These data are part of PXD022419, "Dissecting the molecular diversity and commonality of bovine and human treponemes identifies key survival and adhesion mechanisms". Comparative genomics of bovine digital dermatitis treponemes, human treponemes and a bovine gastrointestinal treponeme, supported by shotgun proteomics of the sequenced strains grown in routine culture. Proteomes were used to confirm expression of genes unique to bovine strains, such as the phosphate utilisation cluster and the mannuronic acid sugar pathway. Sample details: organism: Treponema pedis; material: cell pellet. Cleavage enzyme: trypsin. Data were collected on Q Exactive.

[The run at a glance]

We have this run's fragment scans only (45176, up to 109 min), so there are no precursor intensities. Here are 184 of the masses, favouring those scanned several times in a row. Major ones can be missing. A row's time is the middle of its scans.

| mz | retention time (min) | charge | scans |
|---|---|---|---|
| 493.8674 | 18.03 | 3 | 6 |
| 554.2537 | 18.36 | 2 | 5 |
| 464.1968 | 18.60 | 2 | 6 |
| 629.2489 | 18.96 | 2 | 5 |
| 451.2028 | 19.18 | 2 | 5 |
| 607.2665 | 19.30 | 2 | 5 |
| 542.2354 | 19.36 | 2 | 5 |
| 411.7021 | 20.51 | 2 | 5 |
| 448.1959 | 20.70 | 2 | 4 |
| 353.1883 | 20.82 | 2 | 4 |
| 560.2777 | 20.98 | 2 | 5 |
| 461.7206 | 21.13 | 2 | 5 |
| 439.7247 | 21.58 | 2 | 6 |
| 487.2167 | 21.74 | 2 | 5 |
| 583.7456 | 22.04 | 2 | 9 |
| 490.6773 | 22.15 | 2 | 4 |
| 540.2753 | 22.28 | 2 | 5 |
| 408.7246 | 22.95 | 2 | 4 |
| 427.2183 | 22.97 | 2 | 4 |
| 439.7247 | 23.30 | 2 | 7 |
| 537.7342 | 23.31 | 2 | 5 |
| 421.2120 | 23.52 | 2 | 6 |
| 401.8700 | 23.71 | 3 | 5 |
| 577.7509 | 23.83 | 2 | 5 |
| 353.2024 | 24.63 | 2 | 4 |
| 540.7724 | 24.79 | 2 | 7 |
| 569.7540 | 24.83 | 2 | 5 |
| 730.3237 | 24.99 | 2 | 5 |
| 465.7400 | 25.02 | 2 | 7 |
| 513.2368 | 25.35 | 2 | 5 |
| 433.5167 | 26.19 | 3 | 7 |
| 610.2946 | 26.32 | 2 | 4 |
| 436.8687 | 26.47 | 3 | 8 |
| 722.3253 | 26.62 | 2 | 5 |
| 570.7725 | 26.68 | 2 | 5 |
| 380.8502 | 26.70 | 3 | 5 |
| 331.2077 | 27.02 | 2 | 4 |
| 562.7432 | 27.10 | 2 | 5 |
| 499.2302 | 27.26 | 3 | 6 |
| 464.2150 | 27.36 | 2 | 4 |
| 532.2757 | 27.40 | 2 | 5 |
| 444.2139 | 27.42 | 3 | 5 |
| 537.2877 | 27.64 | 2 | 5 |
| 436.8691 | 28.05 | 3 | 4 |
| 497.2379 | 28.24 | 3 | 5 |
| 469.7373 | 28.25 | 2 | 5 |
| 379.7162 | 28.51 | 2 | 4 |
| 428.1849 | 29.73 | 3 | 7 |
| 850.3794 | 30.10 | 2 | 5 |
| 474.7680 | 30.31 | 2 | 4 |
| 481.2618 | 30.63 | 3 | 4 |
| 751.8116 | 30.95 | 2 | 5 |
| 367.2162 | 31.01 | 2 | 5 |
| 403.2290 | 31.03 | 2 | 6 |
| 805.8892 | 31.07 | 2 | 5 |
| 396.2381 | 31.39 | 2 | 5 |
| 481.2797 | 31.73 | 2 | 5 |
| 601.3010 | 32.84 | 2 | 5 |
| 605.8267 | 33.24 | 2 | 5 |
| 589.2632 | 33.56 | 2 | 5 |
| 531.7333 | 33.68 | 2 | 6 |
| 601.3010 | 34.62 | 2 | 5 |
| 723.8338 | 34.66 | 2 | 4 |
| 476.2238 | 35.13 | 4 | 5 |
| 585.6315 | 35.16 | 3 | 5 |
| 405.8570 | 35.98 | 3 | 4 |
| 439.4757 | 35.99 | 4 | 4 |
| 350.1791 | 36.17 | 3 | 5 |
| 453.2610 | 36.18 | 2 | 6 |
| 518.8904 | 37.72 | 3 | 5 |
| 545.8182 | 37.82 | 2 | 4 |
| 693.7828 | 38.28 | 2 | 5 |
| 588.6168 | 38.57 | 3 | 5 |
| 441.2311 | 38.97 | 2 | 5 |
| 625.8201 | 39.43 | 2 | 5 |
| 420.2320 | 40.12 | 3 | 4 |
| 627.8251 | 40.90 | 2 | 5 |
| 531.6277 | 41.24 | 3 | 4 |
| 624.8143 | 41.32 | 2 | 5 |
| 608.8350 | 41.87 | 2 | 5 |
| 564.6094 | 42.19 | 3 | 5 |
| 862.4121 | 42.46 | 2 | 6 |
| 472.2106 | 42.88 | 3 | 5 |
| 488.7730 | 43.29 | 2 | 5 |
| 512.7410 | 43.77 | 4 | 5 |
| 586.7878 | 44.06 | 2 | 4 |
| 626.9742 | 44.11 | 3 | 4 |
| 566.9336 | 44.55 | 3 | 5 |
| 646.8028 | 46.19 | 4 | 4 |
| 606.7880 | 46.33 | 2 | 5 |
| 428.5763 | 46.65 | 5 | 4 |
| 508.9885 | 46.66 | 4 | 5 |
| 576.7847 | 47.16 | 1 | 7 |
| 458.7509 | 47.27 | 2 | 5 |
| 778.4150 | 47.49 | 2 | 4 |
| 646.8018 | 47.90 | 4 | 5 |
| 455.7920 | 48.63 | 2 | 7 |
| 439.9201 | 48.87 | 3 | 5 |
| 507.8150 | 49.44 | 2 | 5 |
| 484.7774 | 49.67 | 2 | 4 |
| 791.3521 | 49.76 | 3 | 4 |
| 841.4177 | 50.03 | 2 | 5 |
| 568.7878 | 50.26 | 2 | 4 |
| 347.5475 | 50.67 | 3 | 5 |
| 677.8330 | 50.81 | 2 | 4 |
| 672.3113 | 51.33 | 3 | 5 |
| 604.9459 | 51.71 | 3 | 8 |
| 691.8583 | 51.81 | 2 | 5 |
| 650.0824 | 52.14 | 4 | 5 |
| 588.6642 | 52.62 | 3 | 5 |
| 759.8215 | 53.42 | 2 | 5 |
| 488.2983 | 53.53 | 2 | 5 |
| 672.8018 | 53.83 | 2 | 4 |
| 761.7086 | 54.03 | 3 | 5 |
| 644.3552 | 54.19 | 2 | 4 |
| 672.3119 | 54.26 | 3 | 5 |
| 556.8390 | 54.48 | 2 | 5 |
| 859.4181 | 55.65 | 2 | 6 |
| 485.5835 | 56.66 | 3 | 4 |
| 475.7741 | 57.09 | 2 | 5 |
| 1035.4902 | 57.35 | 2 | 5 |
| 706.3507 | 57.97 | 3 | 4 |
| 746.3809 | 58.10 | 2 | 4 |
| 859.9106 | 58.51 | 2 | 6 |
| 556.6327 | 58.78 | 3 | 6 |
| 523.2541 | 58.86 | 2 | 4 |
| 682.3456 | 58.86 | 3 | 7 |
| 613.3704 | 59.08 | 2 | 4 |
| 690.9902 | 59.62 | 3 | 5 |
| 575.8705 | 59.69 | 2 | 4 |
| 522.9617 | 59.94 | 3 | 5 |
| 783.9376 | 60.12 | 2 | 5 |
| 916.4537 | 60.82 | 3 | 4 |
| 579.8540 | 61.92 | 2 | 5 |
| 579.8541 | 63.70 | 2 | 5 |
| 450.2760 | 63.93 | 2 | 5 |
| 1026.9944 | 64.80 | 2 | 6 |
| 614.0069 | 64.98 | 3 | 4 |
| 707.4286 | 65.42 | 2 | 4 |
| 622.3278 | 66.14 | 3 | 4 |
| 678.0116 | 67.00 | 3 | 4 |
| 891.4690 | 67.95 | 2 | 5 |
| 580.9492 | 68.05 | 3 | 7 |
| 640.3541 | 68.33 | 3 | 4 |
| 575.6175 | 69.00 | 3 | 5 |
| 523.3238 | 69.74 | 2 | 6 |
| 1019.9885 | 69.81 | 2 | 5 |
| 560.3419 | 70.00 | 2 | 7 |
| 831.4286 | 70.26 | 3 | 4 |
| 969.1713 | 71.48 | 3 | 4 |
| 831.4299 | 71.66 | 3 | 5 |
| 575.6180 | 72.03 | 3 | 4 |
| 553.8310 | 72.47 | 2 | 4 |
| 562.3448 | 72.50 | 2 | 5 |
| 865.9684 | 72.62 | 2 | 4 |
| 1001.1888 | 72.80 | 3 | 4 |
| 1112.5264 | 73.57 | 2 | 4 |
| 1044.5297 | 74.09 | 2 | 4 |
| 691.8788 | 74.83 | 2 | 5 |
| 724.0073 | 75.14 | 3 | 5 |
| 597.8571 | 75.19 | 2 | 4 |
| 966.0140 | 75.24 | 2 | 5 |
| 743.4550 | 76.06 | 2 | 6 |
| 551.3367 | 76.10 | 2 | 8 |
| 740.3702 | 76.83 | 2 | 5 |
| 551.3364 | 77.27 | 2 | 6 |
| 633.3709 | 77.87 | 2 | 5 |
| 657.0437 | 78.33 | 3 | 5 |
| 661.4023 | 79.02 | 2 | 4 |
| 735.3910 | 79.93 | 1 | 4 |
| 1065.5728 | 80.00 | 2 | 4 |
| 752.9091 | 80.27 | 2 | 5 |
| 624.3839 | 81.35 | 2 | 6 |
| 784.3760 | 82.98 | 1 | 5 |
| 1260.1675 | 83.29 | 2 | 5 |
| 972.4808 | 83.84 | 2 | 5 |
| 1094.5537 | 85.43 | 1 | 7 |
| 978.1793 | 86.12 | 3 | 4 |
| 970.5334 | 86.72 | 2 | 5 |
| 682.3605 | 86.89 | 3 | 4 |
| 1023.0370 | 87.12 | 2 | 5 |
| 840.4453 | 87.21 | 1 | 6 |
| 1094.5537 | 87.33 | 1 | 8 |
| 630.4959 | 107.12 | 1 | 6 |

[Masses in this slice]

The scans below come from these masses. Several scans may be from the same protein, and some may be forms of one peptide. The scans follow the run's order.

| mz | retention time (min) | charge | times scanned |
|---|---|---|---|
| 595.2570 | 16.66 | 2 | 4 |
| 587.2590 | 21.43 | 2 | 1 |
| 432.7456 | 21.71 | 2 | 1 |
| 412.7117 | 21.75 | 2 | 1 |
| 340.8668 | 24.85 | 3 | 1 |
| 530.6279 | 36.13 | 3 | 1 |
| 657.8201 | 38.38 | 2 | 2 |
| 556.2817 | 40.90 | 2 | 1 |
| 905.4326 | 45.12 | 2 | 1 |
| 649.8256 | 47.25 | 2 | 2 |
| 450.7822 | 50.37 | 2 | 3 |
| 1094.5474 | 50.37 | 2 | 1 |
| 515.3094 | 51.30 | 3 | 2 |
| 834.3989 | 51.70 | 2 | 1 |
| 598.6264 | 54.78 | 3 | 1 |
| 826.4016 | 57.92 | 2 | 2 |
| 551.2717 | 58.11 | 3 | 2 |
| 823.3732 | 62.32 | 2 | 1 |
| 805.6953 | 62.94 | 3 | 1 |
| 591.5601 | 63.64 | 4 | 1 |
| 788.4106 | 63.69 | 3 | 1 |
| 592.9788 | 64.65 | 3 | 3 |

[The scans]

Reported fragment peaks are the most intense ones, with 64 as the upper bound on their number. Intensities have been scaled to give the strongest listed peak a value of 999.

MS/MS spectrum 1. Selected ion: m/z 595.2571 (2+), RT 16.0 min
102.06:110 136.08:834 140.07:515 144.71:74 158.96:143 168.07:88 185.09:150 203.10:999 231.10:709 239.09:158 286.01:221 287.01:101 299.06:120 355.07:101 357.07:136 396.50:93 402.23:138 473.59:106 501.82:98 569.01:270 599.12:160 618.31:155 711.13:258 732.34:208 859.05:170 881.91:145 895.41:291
Suggested sequence: TEYNSEM[Oxidation]TAK (prob. 0.60); alternatively another sequence or form (prob. 0.40)
From: Oligoendopeptidase F (TPE_0617, S5ZYI4, Treponema pedis), if the peptide is right
Fragment annotation:
- immonium E, 102.06
- immonium Y, 136.08
- a2, 203.10
- b2, 231.10
- y6-CH4SO, 618.31

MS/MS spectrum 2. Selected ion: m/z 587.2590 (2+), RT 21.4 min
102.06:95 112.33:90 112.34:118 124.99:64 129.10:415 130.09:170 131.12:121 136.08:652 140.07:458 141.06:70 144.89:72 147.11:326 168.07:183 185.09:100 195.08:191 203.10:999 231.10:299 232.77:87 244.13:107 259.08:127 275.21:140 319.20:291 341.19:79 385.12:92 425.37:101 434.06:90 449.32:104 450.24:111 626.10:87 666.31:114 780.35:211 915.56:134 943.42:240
Suggested sequence: TEYNSEMTAK (prob. 0.99)
From: Oligoendopeptidase F (TPE_0617, S5ZYI4, Treponema pedis)
Fragment annotation:
- immonium E, 102.06
- y1-H2O, 129.10
- y1-NH3, 130.09
- immonium Y, 136.08
- y1, 147.11
- a2, 203.10
- b2, 231.10
- y3, 319.20
- y4, 450.24
- y6, 666.31
- y7, 780.35
- y8, 943.42

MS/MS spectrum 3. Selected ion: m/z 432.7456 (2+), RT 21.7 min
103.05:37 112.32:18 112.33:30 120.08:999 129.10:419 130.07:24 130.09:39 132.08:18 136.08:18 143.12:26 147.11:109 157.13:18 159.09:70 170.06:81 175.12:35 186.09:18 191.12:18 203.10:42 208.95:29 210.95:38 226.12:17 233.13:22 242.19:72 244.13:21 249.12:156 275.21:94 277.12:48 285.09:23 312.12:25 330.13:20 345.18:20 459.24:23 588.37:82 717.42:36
Suggested sequence: FEEALKK (prob. 0.90)
From: Oligoendopeptidase F (TPE_0617, S5ZYI4, Treponema pedis)
Fragment annotation:
- immonium F, 120.08
- y1-H2O, 129.10
- y1-NH3, 130.09
- y1, 147.11
- internal LK, 242.19
- a2, 249.12
- y2, 275.21
- b2, 277.12
- internal EEA-H2O, 312.12
- internal EEA, 330.13
- y5, 588.37
- y6, 717.42

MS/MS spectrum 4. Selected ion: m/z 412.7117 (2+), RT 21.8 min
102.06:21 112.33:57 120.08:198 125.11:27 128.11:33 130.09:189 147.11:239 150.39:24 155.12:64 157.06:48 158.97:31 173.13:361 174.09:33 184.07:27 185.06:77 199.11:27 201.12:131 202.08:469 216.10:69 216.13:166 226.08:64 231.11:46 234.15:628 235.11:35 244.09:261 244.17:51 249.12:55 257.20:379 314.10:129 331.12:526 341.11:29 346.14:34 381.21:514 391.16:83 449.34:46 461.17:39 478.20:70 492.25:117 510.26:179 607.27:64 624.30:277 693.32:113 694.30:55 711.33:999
Suggested sequence: LSNEFSK (prob. 0.99)
From: Oligoendopeptidase F (TPE_0617, S5ZYI4, Treponema pedis)
Fragment annotation:
- immonium E, 102.06
- immonium F, 120.08
- y1-NH3, 130.09
- y1, 147.11
- a2, 173.13
- internal SN-CO, 174.09
- internal SN-H2O, 184.07
- b2, 201.12
- internal SN, 202.08
- internal NE-CO, 216.10
- y2-H2O, 216.13
- internal NE-H2O, 226.08
- y2, 234.15
- internal FS, 235.11
- internal NE, 244.09
- internal SNE, 331.12
- y3, 381.21
- internal NEF, 391.16
- internal SNEF, 478.20
- y4-H2O, 492.25
- y4, 510.26
- y5-NH3, 607.27
- y5, 624.30
- y6-H2O, 693.32
- y6-NH3, 694.30
- y6, 711.33

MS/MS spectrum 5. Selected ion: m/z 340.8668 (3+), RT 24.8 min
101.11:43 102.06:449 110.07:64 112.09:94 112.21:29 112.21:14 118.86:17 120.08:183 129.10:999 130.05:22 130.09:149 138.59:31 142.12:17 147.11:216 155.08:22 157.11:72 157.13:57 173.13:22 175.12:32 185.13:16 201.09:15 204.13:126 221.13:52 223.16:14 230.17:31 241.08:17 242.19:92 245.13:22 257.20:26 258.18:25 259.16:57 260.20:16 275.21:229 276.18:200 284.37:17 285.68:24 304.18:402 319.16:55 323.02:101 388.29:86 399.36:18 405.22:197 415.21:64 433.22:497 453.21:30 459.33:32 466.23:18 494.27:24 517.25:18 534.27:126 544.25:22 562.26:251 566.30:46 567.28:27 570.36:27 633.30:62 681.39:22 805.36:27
Compared with scan 3, the neutral mass is about 156.10 Da heavier. The peaks in common include scan 3's y1 and y2. Shifted by that mass: scan 3's b2 to 433.22 (b3 here).
Suggested sequence: RFEEALKK (prob. 0.99)
From: Oligoendopeptidase F (TPE_0617, S5ZYI4, Treponema pedis)
Fragment annotation:
- immonium K, 101.11
- immonium E, 102.06
- immonium R-NH3, 112.09
- immonium F, 120.08
- y1-H2O, 129.10
- y1-NH3, 130.09
- y1, 147.11
- internal AL-CO, 157.13
- internal AL, 185.13
- internal EA, 201.09
- y4++, 230.17
- internal LK, 242.19
- y2-H2O, 257.20
- y2-NH3, 258.18
- y2, 275.21
- a2, 276.18
- y5-H2O++, 285.68
- b2, 304.18
- y3, 388.29
- a3, 405.22
- b3-H2O, 415.21
- b3, 433.22
- y4, 459.33
- a4, 534.27
- b4-H2O, 544.25
- b4, 562.26
- y5-H2O, 570.36
- b5, 633.30

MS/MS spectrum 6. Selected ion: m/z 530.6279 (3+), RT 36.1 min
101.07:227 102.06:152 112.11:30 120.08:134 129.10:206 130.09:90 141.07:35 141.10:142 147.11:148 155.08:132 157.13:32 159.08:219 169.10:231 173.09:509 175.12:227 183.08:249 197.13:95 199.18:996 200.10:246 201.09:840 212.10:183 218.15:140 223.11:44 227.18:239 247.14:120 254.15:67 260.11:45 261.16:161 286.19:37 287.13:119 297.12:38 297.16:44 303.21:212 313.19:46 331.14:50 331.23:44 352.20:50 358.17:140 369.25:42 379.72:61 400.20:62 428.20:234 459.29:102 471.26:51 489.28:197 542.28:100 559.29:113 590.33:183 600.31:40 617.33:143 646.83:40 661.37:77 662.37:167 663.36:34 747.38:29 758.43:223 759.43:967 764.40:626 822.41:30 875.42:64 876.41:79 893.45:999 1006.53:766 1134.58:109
Suggested sequence: LIASAQIEFQGEKR (prob. 0.99)
From: Oligoendopeptidase F (TPE_0617, S5ZYI4, Treponema pedis)
Fragment annotation:
- immonium Q, 101.07
- immonium E, 102.06
- immonium F, 120.08
- internal AS-H2O, 141.07
- internal AS, 159.08
- y1, 175.12
- a2, 199.18
- internal AQ, 200.10
- b2, 227.18
- y2-NH3, 286.19
- internal SAQ, 287.13
- y2, 303.21
- internal AQI, 313.19
- internal ASAQ, 358.17
- y4, 489.28
- y9-NH3++, 559.29
- y5-NH3, 600.31
- y5, 617.33
- y11++, 646.83
- y6-NH3, 747.38
- y6, 764.40
- y7-NH3, 876.41
- y7, 893.45
- y8, 1006.53
- y9, 1134.58
Looks chimeric with: EAVPAMGAIAK [z=2] - y1 147.11, b2 201.09, y2 218.15, y3 331.23, y5 459.29, y6 590.33, y8 758.43

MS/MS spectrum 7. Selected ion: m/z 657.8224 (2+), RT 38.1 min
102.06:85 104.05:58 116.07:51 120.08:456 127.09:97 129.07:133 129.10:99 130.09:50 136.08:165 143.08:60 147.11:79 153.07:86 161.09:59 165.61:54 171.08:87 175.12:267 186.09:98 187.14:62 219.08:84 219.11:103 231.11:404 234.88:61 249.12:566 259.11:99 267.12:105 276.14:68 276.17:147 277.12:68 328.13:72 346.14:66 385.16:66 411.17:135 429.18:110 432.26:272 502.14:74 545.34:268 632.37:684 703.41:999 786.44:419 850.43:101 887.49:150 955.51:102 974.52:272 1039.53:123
Suggested sequence: EFSTM[Oxidation]ASLASVR (prob. 0.99)
From: Oligoendopeptidase F (TPE_0617, S5ZYI4, Treponema pedis)
Fragment annotation:
- a1, 102.06
- immonium M, 104.05
- immonium F, 120.08
- y1, 175.12
- internal M[Oxidation]A, 219.08
- a2, 249.12
- b2-H2O, 259.11
- b2, 277.12
- b3-H2O, 346.14
- y4, 432.26
- y5, 545.34
- y6, 632.37
- y7, 703.41
- y8-CH4SO, 786.44
- y9-CH4SO, 887.49
- y10-CH4SO, 974.52

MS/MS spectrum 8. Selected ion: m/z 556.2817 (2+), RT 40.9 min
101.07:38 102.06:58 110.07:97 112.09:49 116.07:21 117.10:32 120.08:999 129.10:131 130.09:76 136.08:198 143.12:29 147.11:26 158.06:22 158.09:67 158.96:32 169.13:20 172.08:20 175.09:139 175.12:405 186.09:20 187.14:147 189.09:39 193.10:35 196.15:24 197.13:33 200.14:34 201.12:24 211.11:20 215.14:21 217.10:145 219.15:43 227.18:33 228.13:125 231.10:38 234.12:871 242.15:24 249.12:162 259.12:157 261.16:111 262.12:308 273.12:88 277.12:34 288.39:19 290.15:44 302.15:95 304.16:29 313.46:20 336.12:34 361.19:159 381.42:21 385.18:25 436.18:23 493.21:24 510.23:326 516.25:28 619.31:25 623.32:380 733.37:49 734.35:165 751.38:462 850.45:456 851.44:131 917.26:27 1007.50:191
Suggested sequence: NFVQLGYDR (prob. 0.99)
From: Oligoendopeptidase F (TPE_0617, S5ZYI4, Treponema pedis)
Fragment annotation:
- immonium Q, 101.07
- immonium R-NH3, 112.09
- immonium F, 120.08
- immonium Y, 136.08
- y1-NH3, 158.09
- y1, 175.12
- internal VQ-CO, 200.14
- internal VQ, 228.13
- a2, 234.12
- internal QL, 242.15
- b2, 262.12
- y2-NH3, 273.12
- y2, 290.15
- internal GYD, 336.12
- b3, 361.19
- y3-NH3, 436.18
- y4-NH3, 493.21
- y4, 510.23
- y5, 623.32
- y6-H2O, 733.37
- y6-NH3, 734.35
- y6, 751.38
- y7, 850.45

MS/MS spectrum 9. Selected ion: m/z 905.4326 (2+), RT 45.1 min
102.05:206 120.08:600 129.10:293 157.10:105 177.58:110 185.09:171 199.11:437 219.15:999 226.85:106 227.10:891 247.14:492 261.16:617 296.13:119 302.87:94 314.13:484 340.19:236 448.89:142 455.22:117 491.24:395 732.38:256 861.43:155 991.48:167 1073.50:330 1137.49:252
Suggested sequence: VFSPEIM[Oxidation]EELQTENK (prob. 0.90)
From: Oligoendopeptidase F (TPE_0617, S5ZYI4, Treponema pedis)
Fragment annotation:
- immonium E, 102.05
- immonium F, 120.08
- y1-H2O, 129.10
- internal SP-CO, 157.10
- internal SP, 185.09
- internal PE-CO, 199.11
- a2, 219.15
- internal PE, 227.10
- b2, 247.14
- y2, 261.16
- internal SPE, 314.13
- internal PEI, 340.19
- y4, 491.24
- y6, 732.38
- y7, 861.43
- y9, 1137.49

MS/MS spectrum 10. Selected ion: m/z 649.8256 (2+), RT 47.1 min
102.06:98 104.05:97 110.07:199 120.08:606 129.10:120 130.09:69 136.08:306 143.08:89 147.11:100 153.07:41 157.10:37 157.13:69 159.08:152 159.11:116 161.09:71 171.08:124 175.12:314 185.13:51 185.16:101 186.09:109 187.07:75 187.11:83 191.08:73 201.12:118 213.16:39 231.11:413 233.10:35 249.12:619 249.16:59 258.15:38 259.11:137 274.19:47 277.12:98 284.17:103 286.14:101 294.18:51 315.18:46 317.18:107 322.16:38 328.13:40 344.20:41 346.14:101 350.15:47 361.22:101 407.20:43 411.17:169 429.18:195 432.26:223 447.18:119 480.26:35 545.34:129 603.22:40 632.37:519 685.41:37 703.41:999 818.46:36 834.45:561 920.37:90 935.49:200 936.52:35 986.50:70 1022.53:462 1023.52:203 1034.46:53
Compared with scan 7, the neutral mass is about 15.99 Da lighter. The peaks in common include that scan's b2, y1, y4, y5, y6 and y7.
Suggested sequence: EFSTMASLASVR (prob. 0.99)
From: Oligoendopeptidase F (TPE_0617, S5ZYI4, Treponema pedis)
Fragment annotation:
- a1, 102.06
- immonium M, 104.05
- immonium F, 120.08
- internal LA-CO, 157.13
- internal AS, 159.08
- internal SV-CO, 159.11
- y1, 175.12
- internal LA, 185.13
- internal SV, 187.11
- internal SL, 201.12
- internal TM, 233.10
- a2, 249.12
- internal ASV, 258.15
- b2-H2O, 259.11
- y2, 274.19
- b2, 277.12
- y3-NH3, 344.20
- b3-H2O, 346.14
- y3, 361.22
- y4, 432.26
- b4-H2O, 447.18
- y5, 545.34
- y6, 632.37
- y7, 703.41
- y8, 834.45
- y9, 935.49
- y10, 1022.53

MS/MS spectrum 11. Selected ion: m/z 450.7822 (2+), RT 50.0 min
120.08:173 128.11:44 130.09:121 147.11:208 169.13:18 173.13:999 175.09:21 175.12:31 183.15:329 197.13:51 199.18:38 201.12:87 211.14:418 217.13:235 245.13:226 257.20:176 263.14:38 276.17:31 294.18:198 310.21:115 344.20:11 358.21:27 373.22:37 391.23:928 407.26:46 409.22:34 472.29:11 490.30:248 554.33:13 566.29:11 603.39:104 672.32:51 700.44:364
Suggested sequence: SLPLVPFK (prob. 0.99)
From: Oligoendopeptidase F (TPE_0617, S5ZYI4, Treponema pedis)
Fragment annotation:
- immonium F, 120.08
- y1-NH3, 130.09
- y1, 147.11
- internal VP-CO, 169.13
- a2, 173.13
- internal LP-CO, 183.15
- internal VP, 197.13
- b2, 201.12
- internal LP, 211.14
- internal PF-CO, 217.13
- internal PF, 245.13
- y2-H2O, 276.17
- y2, 294.18
- internal PLV, 310.21
- internal VPF, 344.20
- y3-H2O, 373.22
- y3, 391.23
- y7++, 407.26
- y4-H2O, 472.29
- y4, 490.30
- internal PLVPF, 554.33
- y5, 603.39
- y6, 700.44

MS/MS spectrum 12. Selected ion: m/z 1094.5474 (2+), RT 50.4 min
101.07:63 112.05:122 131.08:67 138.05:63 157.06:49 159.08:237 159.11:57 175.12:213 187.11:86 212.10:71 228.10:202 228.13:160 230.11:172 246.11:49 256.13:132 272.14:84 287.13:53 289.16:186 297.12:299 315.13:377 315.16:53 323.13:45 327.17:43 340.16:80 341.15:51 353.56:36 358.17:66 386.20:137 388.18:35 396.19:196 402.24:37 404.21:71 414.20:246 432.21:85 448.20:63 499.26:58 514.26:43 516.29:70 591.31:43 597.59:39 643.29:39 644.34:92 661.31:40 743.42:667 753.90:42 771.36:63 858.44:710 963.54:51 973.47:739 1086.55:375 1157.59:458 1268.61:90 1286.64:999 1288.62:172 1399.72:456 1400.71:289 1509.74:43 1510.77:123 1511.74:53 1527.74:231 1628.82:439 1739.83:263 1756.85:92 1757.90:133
Suggested sequence: SASSVQTQIEAIDDVQNINR (prob. 0.99)
From: Oligoendopeptidase F (TPE_0617, S5ZYI4, Treponema pedis)
Fragment annotation:
- immonium Q, 101.07
- a2, 131.08
- b2, 159.08
- internal SV-CO, 159.11
- y1, 175.12
- internal SV, 187.11
- internal QT-H2O, 212.10
- b3-H2O, 228.10
- internal VQ, 228.13
- internal QT, 230.11
- b3, 246.11
- y2-NH3, 272.14
- y2, 289.16
- b4-H2O, 315.13
- internal SVQ, 315.16
- internal QTQ-H2O, 340.16
- internal QTQ, 358.17
- y3, 402.24
- a5, 404.21
- b5-H2O, 414.20
- b5, 432.21
- y4-NH3, 499.26
- y4, 516.29
- b7-H2O, 643.29
- y5, 644.34
- b7, 661.31
- y6, 743.42
- b8-H2O, 771.36
- y7, 858.44
- y8, 973.47
- y9, 1086.55
- y10, 1157.59
- y11-H2O, 1268.61
- y11, 1286.64
- y12, 1399.72
- y13-H2O, 1509.74
- y13-NH3, 1510.77
- b15-NH3, 1527.74
- y14, 1628.82
- y15-NH3, 1739.83
- y15, 1756.85

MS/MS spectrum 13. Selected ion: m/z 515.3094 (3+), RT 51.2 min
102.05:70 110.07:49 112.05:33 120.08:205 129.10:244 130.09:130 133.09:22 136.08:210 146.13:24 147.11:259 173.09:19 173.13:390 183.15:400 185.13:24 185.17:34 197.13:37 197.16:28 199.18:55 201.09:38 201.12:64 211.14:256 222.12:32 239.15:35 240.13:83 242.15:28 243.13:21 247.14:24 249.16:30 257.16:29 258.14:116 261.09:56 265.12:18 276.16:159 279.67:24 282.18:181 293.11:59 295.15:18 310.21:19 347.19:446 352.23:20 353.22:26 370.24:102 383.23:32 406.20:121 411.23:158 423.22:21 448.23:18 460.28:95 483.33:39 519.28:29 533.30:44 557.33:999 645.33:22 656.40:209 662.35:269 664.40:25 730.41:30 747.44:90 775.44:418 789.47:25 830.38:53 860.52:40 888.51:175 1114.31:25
Suggested sequence: KQIYELIVPIAEK (prob. 0.99)
From: Oligoendopeptidase F (TPE_0617, S5ZYI4, Treponema pedis)
Fragment annotation:
- immonium E, 102.05
- y1-H2O, 129.10
- y1-NH3, 130.09
- immonium Y, 136.08
- y1, 147.11
- internal AE-CO, 173.09
- internal PI-CO, 183.15
- internal IA, 185.13
- internal VP, 197.13
- internal AE, 201.09
- internal PI, 211.14
- b2-H2O, 239.15
- b2-NH3, 240.13
- internal QI, 242.15
- internal EL, 243.13
- b2, 257.16
- y2-H2O, 258.14
- internal YE-CO, 265.12
- y2, 276.16
- internal PIA, 282.18
- internal YE, 293.11
- internal IVP, 310.21
- y3, 347.19
- b3-H2O, 352.23
- b3-NH3, 353.22
- b3, 370.24
- internal IYE, 406.20
- internal PIAE, 411.23
- y4, 460.28
- internal IYEL, 519.28
- b4, 533.30
- y5, 557.33
- b5-NH3, 645.33
- y6, 656.40
- b5, 662.35
- b6, 775.44
- b7, 888.51

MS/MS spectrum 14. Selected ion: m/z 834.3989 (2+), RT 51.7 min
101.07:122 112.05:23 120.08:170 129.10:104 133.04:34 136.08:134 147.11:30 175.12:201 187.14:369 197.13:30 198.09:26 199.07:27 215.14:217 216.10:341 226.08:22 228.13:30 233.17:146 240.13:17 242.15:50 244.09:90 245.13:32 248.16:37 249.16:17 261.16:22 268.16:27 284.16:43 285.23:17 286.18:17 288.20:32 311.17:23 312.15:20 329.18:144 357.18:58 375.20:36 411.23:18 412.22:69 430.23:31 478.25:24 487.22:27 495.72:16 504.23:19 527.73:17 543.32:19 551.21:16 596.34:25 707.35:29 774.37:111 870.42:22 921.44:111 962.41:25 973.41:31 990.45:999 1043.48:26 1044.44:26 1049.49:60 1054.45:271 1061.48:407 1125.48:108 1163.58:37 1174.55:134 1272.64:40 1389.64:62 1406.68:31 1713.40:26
Suggested sequence: TLSQLAPFM[Oxidation]QNMDR (prob. 0.60); alternatively TLSQLAPFMQNM[Oxidation]DR (prob. 0.25)
Too few site-determining ions to place the modification firmly.
From: Oligoendopeptidase F (TPE_0617, S5ZYI4, Treponema pedis)
Fragment annotation (first sequence):
- immonium Q, 101.07
- immonium F, 120.08
- y1, 175.12
- a2, 187.14
- b2-H2O, 197.13
- b2, 215.14
- b3-H2O, 284.16
- internal LSQ-H2O, 311.17
- internal LSQ, 329.18
- b4-H2O, 412.22
- b4, 430.23
- y8++, 527.73
- b5, 543.32
- b6-H2O, 596.34
- y8-CH4SO, 990.45
- y8, 1054.45
- y9-CH4SO, 1061.48
- y9, 1125.48

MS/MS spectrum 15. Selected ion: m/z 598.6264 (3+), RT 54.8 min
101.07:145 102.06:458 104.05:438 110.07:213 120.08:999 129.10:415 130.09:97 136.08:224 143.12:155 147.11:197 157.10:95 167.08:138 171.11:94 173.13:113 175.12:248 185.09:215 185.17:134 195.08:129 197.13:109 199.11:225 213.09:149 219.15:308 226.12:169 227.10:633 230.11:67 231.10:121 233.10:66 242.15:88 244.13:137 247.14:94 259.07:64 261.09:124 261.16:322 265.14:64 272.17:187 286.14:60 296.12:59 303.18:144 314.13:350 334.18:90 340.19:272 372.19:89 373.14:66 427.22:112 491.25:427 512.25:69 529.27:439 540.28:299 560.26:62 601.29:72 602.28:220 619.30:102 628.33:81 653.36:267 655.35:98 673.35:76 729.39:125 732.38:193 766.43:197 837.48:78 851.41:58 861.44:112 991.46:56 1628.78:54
Relative to scan 9, the neutral mass is about 15.99 Da lighter. Recurring here: scan 9's b2, y2, y4, y6 and y7.
Suggested sequence: VFSPEIMEELQTENK (prob. 0.99)
From: Oligoendopeptidase F (TPE_0617, S5ZYI4, Treponema pedis)
Fragment annotation:
- immonium Q, 101.07
- immonium E, 102.06
- immonium M, 104.05
- immonium F, 120.08
- y1-H2O, 129.10
- y1-NH3, 130.09
- y1, 147.11
- a2, 219.15
- y2-NH3, 244.13
- b2, 247.14
- y2, 261.16
- internal SPE-H2O, 296.12
- internal SPE, 314.13
- b3, 334.18
- internal PEI, 340.19
- y3-H2O, 372.19
- internal SPEI, 427.22
- y4, 491.25
- b5, 560.26
- y5-H2O, 601.29
- y5-NH3, 602.28
- y5, 619.30
- b6-H2O, 655.35
- b6, 673.35
- y6, 732.38
- y7, 861.44

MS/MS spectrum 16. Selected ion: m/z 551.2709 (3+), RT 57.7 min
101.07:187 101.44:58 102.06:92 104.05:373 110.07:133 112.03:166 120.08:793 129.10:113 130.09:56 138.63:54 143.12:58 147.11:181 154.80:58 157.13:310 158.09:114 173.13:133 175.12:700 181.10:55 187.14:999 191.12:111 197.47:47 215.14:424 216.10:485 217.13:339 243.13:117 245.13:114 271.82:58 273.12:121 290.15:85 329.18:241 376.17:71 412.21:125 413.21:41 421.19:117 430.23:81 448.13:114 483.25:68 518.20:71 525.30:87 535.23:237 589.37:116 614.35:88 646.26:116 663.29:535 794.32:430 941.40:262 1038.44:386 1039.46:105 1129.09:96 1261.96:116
Suggested sequence: TLSQLAPFMQNMDR (prob. 0.99)
From: Oligoendopeptidase F (TPE_0617, S5ZYI4, Treponema pedis)
Fragment annotation:
- immonium Q, 101.07
- immonium M, 104.05
- immonium F, 120.08
- y1-NH3, 158.09
- y1, 175.12
- a2, 187.14
- b2, 215.14
- internal SQ, 216.10
- internal PF-CO, 217.13
- internal PF, 245.13
- y2-NH3, 273.12
- y2, 290.15
- internal LSQ, 329.18
- internal PFM, 376.17
- b4-H2O, 412.21
- y3, 421.19
- b4, 430.23
- y4-NH3, 518.20
- b5-H2O, 525.30
- y4, 535.23
- b6, 614.35
- y5-NH3, 646.26
- y5, 663.29
- y6, 794.32
- y7, 941.40
- y8, 1038.44

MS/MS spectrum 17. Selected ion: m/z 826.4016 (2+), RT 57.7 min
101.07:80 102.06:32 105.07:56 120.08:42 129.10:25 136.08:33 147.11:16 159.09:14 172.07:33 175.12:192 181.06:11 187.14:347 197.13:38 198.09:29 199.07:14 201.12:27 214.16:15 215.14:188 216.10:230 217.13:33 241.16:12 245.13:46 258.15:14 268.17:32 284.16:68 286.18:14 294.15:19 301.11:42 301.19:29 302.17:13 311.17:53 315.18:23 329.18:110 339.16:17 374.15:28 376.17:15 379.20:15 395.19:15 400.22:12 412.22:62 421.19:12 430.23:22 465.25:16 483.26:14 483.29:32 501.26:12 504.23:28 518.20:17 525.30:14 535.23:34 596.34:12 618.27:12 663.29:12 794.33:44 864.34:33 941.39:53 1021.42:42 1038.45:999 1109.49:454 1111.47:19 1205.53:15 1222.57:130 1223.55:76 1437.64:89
The same neutral mass as scan 16, at another charge and at about the same time. The peaks in common include scan 16's b4, y1, y3, y4, y5, y6, y7 and y8.
Suggested sequence: TLSQLAPFMQNMDR (prob. 0.99)
From: Oligoendopeptidase F (TPE_0617, S5ZYI4, Treponema pedis)
Fragment annotation:
- immonium F, 120.08
- y1, 175.12
- a2, 187.14
- b2-H2O, 197.13
- internal SQ-H2O, 198.09
- internal LS, 201.12
- b2, 215.14
- internal SQ, 216.10
- internal PF-CO, 217.13
- internal PF, 245.13
- b3-H2O, 284.16
- b3, 302.17
- internal LSQ-H2O, 311.17
- internal LSQ, 329.18
- internal MQN, 374.15
- internal PFM, 376.17
- internal SQLA, 400.22
- b4-H2O, 412.22
- y3, 421.19
- b4, 430.23
- internal PFMQ, 504.23
- y4-NH3, 518.20
- b5-H2O, 525.30
- y4, 535.23
- b6-H2O, 596.34
- internal PFMQN, 618.27
- y5, 663.29
- y6, 794.33
- y7, 941.39
- y8-NH3, 1021.42
- y8, 1038.45
- y9, 1109.49
- y10-NH3, 1205.53
- y10, 1222.57

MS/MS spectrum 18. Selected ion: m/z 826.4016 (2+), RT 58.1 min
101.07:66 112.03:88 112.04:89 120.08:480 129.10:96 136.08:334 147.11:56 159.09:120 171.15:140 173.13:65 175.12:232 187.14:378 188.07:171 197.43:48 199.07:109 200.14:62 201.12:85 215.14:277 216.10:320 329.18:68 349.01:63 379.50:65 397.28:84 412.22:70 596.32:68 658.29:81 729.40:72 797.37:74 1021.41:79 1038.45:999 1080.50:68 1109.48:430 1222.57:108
Same precursor as scan 17 and at about the same time. Recurring here: that scan's b2, y1, y8, y9 and y10.
Suggested sequence: TLSQLAPFMQNMDR (prob. 0.90)
From: Oligoendopeptidase F (TPE_0617, S5ZYI4, Treponema pedis)
Fragment annotation:
- immonium Q, 101.07
- immonium F, 120.08
- internal LS-CO, 173.13
- y1, 175.12
- a2, 187.14
- internal LS, 201.12
- b2, 215.14
- internal SQ, 216.10
- internal LSQ, 329.18
- b4-H2O, 412.22
- y8-NH3, 1021.41
- y8, 1038.45
- y9, 1109.48
- y10, 1222.57

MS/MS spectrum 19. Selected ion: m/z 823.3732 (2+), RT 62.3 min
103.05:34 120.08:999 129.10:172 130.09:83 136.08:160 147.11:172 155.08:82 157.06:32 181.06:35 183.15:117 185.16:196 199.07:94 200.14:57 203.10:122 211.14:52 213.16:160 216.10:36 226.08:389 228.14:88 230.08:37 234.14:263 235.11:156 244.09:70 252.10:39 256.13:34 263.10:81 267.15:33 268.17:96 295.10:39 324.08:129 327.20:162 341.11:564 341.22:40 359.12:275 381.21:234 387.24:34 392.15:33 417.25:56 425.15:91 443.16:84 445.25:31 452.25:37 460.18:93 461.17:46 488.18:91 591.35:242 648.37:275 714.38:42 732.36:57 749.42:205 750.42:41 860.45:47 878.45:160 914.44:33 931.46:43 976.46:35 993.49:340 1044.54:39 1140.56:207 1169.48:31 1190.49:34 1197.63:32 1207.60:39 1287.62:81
Suggested sequence: ENDFFDETGPLFSK (prob. 0.99)
From: Oligoendopeptidase F (TPE_0617, S5ZYI4, Treponema pedis)
Fragment annotation:
- immonium F, 120.08
- y1-H2O, 129.10
- y1-NH3, 130.09
- y1, 147.11
- internal GP, 155.08
- internal PL-CO, 183.15
- internal PL, 211.14
- a2, 216.10
- b2-H2O, 226.08
- internal ND, 230.08
- y2, 234.14
- internal FS, 235.11
- b2, 244.09
- internal TGP, 256.13
- internal DF, 263.10
- internal GPL, 268.17
- b3-H2O, 341.11
- b3, 359.12
- y3, 381.21
- internal FDE, 392.15
- internal PLFS, 445.25
- b4-H2O, 488.18
- y5, 591.35
- y6, 648.37
- y7, 749.42
- y8-H2O, 860.45
- y9-NH3, 976.46
- y9, 993.49
- y10, 1140.56
- y11, 1287.62

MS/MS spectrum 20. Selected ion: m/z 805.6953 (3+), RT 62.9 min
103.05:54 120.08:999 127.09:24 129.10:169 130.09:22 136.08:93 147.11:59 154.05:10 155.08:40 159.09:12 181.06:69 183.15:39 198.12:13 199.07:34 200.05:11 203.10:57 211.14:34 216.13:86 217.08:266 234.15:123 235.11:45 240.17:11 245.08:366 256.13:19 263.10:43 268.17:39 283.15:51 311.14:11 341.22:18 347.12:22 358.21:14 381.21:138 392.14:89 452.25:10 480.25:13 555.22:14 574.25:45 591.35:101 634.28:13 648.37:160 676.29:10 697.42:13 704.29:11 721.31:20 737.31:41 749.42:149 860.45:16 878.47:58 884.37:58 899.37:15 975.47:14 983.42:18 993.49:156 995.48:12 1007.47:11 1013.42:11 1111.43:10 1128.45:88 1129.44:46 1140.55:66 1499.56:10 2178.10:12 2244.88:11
Against scan 19, this peptide measures about 769.33 Da heavier. Shared peaks include scan 19's y1, y2, y3, y5, y6, y7 and y9. Shifted by that mass: scan 19's b2 to 1013.42 (b8 here), b3 to 1128.45 (b9 here).
Suggested sequence: DEFYSKENDFFDETGPLFSK (prob. 0.99)
From: Oligoendopeptidase F (TPE_0617, S5ZYI4, Treponema pedis)
Fragment annotation:
- immonium F, 120.08
- internal GP-CO, 127.09
- y1-H2O, 129.10
- y1-NH3, 130.09
- immonium Y, 136.08
- y1, 147.11
- internal GP, 155.08
- internal PL-CO, 183.15
- internal PL, 211.14
- y2-H2O, 216.13
- a2, 217.08
- y2, 234.15
- internal FS, 235.11
- b2, 245.08
- internal TGP, 256.13
- internal DF, 263.10
- internal GPL, 268.17
- internal FY-CO, 283.15
- internal FY, 311.14
- internal PLF, 358.21
- y3, 381.21
- b3, 392.14
- y5, 591.35
- y6, 648.37
- y7, 749.42
- y8-H2O, 860.45
- y8, 878.47
- y9, 993.49
- b8, 1013.42
- b9-NH3, 1111.43
- b9, 1128.45

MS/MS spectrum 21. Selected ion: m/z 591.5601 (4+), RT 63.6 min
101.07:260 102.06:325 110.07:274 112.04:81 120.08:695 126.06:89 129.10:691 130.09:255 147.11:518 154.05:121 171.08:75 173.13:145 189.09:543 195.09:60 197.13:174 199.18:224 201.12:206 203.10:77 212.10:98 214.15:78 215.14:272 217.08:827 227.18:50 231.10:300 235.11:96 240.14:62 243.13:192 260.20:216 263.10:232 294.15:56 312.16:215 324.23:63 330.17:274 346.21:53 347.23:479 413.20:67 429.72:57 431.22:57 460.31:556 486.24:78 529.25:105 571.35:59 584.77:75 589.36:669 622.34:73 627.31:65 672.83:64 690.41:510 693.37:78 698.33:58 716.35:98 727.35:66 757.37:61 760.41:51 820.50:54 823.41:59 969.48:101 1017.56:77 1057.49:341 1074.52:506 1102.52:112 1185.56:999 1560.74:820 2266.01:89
Suggested sequence: SELEKEFGHQIFDLTELSLK (prob. 0.99)
From: Oligoendopeptidase F (TPE_0617, S5ZYI4, Treponema pedis)
Fragment annotation:
- immonium Q, 101.07
- immonium E, 102.06
- immonium H, 110.07
- immonium F, 120.08
- y1-H2O, 129.10
- y1-NH3, 130.09
- y1, 147.11
- internal LS-CO, 173.13
- a2, 189.09
- internal GH, 195.09
- internal LT-H2O, 197.13
- internal LS, 201.12
- internal TE-CO, 203.10
- internal LT, 215.14
- b2, 217.08
- internal TE, 231.10
- internal FD-CO, 235.11
- internal EL, 243.13
- y2, 260.20
- internal FD, 263.10
- b3-H2O, 312.16
- b3, 330.17
- y3, 347.23
- y4, 460.31
- b9++, 529.25
- y5-H2O, 571.35
- b10-NH3++, 584.77
- y5, 589.36
- y6, 690.41
- b6-H2O, 698.33
- b6, 716.35
- b9, 1057.49
- b10, 1185.56
- b13, 1560.74

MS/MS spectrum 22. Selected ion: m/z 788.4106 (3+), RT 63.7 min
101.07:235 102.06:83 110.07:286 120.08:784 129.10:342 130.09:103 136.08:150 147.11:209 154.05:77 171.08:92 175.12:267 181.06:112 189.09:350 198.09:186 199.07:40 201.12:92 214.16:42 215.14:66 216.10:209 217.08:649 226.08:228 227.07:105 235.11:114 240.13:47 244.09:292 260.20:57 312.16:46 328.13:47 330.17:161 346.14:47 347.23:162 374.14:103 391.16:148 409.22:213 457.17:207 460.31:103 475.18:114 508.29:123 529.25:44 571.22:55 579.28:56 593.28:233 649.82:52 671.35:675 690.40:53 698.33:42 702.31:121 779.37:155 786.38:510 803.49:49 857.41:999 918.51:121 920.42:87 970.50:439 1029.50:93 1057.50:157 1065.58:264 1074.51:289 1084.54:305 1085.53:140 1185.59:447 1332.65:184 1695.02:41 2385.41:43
Same neutral mass as scan 21, at another charge and at about the same time. Recurring here: that scan's b3, b9, b9++, y1, y2, y3, y4 and y6.
Suggested sequence: SELEKEFGHQIFDLTELSLK (prob. 0.99)
From: Oligoendopeptidase F (TPE_0617, S5ZYI4, Treponema pedis)
Fragment annotation:
- immonium Q, 101.07
- immonium E, 102.06
- immonium H, 110.07
- immonium F, 120.08
- y1-H2O, 129.10
- y1-NH3, 130.09
- y1, 147.11
- a2, 189.09
- b2-H2O, 199.07
- b2, 217.08
- y2, 260.20
- b3-H2O, 312.16
- b3, 330.17
- y3, 347.23
- y4, 460.31
- b9++, 529.25
- b10++, 593.28
- b11++, 649.82
- y6, 690.40
- b6-H2O, 698.33
- y7, 803.49
- y8, 918.51
- b8, 920.42
- a9, 1029.50
- b9, 1057.50
- y9, 1065.58
Looks chimeric with: QDFTNLADYVSFR [z=2] - y1 175.12, b2 244.09, b3 391.16, y3 409.22, y4 508.29, y5 671.35, y6 786.38, y7 857.41, y8 970.50, y9 1084.54, y10 1185.59

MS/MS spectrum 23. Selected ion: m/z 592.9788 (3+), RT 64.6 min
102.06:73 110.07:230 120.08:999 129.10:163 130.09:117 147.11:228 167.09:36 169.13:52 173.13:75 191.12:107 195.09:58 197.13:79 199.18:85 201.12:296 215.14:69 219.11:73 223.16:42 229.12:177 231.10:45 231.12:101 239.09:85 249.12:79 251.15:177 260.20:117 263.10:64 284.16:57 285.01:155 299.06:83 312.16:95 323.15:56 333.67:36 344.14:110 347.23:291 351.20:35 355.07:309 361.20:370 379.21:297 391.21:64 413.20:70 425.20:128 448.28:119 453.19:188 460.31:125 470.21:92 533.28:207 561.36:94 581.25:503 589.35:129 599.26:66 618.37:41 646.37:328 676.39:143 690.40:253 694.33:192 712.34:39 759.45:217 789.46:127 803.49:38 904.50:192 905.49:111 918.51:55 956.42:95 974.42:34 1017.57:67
Against scan 22, the neutral mass is about 586.30 Da lighter. Recurring here: that scan's y1, y2, y3, y4, y6, y7 and y8.
Suggested sequence: EFGHQIFDLTELSLK (prob. 0.99)
From: Oligoendopeptidase F (TPE_0617, S5ZYI4, Treponema pedis)
Fragment annotation:
- a1, 102.06
- immonium H, 110.07
- immonium F, 120.08
- y1-H2O, 129.10
- y1-NH3, 130.09
- y1, 147.11
- internal GH-CO, 167.09
- internal LS-CO, 173.13
- internal GH, 195.09
- internal LT-H2O, 197.13
- internal LS, 201.12
- internal LT, 215.14
- internal DL, 229.12
- internal TE, 231.10
- a2, 249.12
- y2, 260.20
- internal FD, 263.10
- y3, 347.23
- internal HQI, 379.21
- b4-H2O, 453.19
- y4, 460.31
- internal FGHQ, 470.21
- b5-H2O, 581.25
- y5, 589.35
- b5, 599.26
- y6, 690.40
- b6-H2O, 694.33
- b6, 712.34
- y7, 803.49
- y8, 918.51
- b8-H2O, 956.42
- b8, 974.42

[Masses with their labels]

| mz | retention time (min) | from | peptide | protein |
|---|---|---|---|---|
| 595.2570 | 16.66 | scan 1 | TEYNSEM[Oxidation]TAK (uncertain) | Oligoendopeptidase F (S5ZYI4), if the peptide is right |
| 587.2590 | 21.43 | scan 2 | TEYNSEMTAK | Oligoendopeptidase F (S5ZYI4) |
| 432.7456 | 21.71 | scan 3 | FEEALKK | Oligoendopeptidase F (S5ZYI4) |
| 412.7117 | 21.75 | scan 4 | LSNEFSK | Oligoendopeptidase F (S5ZYI4) |
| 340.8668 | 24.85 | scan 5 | RFEEALKK | Oligoendopeptidase F (S5ZYI4) |
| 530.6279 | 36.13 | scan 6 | LIASAQIEFQGEKR | Oligoendopeptidase F (S5ZYI4) |
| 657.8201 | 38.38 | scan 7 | EFSTM[Oxidation]ASLASVR | Oligoendopeptidase F (S5ZYI4) |
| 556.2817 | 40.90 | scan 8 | NFVQLGYDR | Oligoendopeptidase F (S5ZYI4) |
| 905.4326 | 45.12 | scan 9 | VFSPEIM[Oxidation]EELQTENK | Oligoendopeptidase F (S5ZYI4) |
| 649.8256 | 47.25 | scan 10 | EFSTMASLASVR | Oligoendopeptidase F (S5ZYI4) |
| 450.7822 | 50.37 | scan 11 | SLPLVPFK | Oligoendopeptidase F (S5ZYI4) |
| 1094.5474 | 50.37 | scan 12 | SASSVQTQIEAIDDVQNINR | Oligoendopeptidase F (S5ZYI4) |
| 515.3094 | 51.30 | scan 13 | KQIYELIVPIAEK | Oligoendopeptidase F (S5ZYI4) |
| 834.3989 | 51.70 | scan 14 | TLSQLAPFM[Oxidation]QNMDR (site uncertain) | Oligoendopeptidase F (S5ZYI4) |
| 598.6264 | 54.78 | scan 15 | VFSPEIMEELQTENK | Oligoendopeptidase F (S5ZYI4) |
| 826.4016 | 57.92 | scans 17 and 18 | TLSQLAPFMQNMDR | Oligoendopeptidase F (S5ZYI4) |
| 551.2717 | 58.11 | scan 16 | TLSQLAPFMQNMDR | Oligoendopeptidase F (S5ZYI4) |
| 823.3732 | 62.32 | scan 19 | ENDFFDETGPLFSK | Oligoendopeptidase F (S5ZYI4) |
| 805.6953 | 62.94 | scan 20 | DEFYSKENDFFDETGPLFSK | Oligoendopeptidase F (S5ZYI4) |
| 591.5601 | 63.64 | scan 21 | SELEKEFGHQIFDLTELSLK | Oligoendopeptidase F (S5ZYI4) |
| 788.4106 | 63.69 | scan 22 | SELEKEFGHQIFDLTELSLK | Oligoendopeptidase F (S5ZYI4) |
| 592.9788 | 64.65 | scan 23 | EFGHQIFDLTELSLK | Oligoendopeptidase F (S5ZYI4) |

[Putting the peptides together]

- Scans 2, 3, 4, 5, 6, 7, 8, 9, 10, 11, 12, 13, 14, 15, 16, 17, 18, 19, 20, 21, 22 and 23: 16 peptides of Oligoendopeptidase F (TPE_0617, S5ZYI4, Treponema pedis). These scans cover residues 9-16, 31-38, 41-72, 79-105, 114-148, 156-183, 226-234, 238-247 and 250-262 of its 576 residues. Scan 1 may belong here too.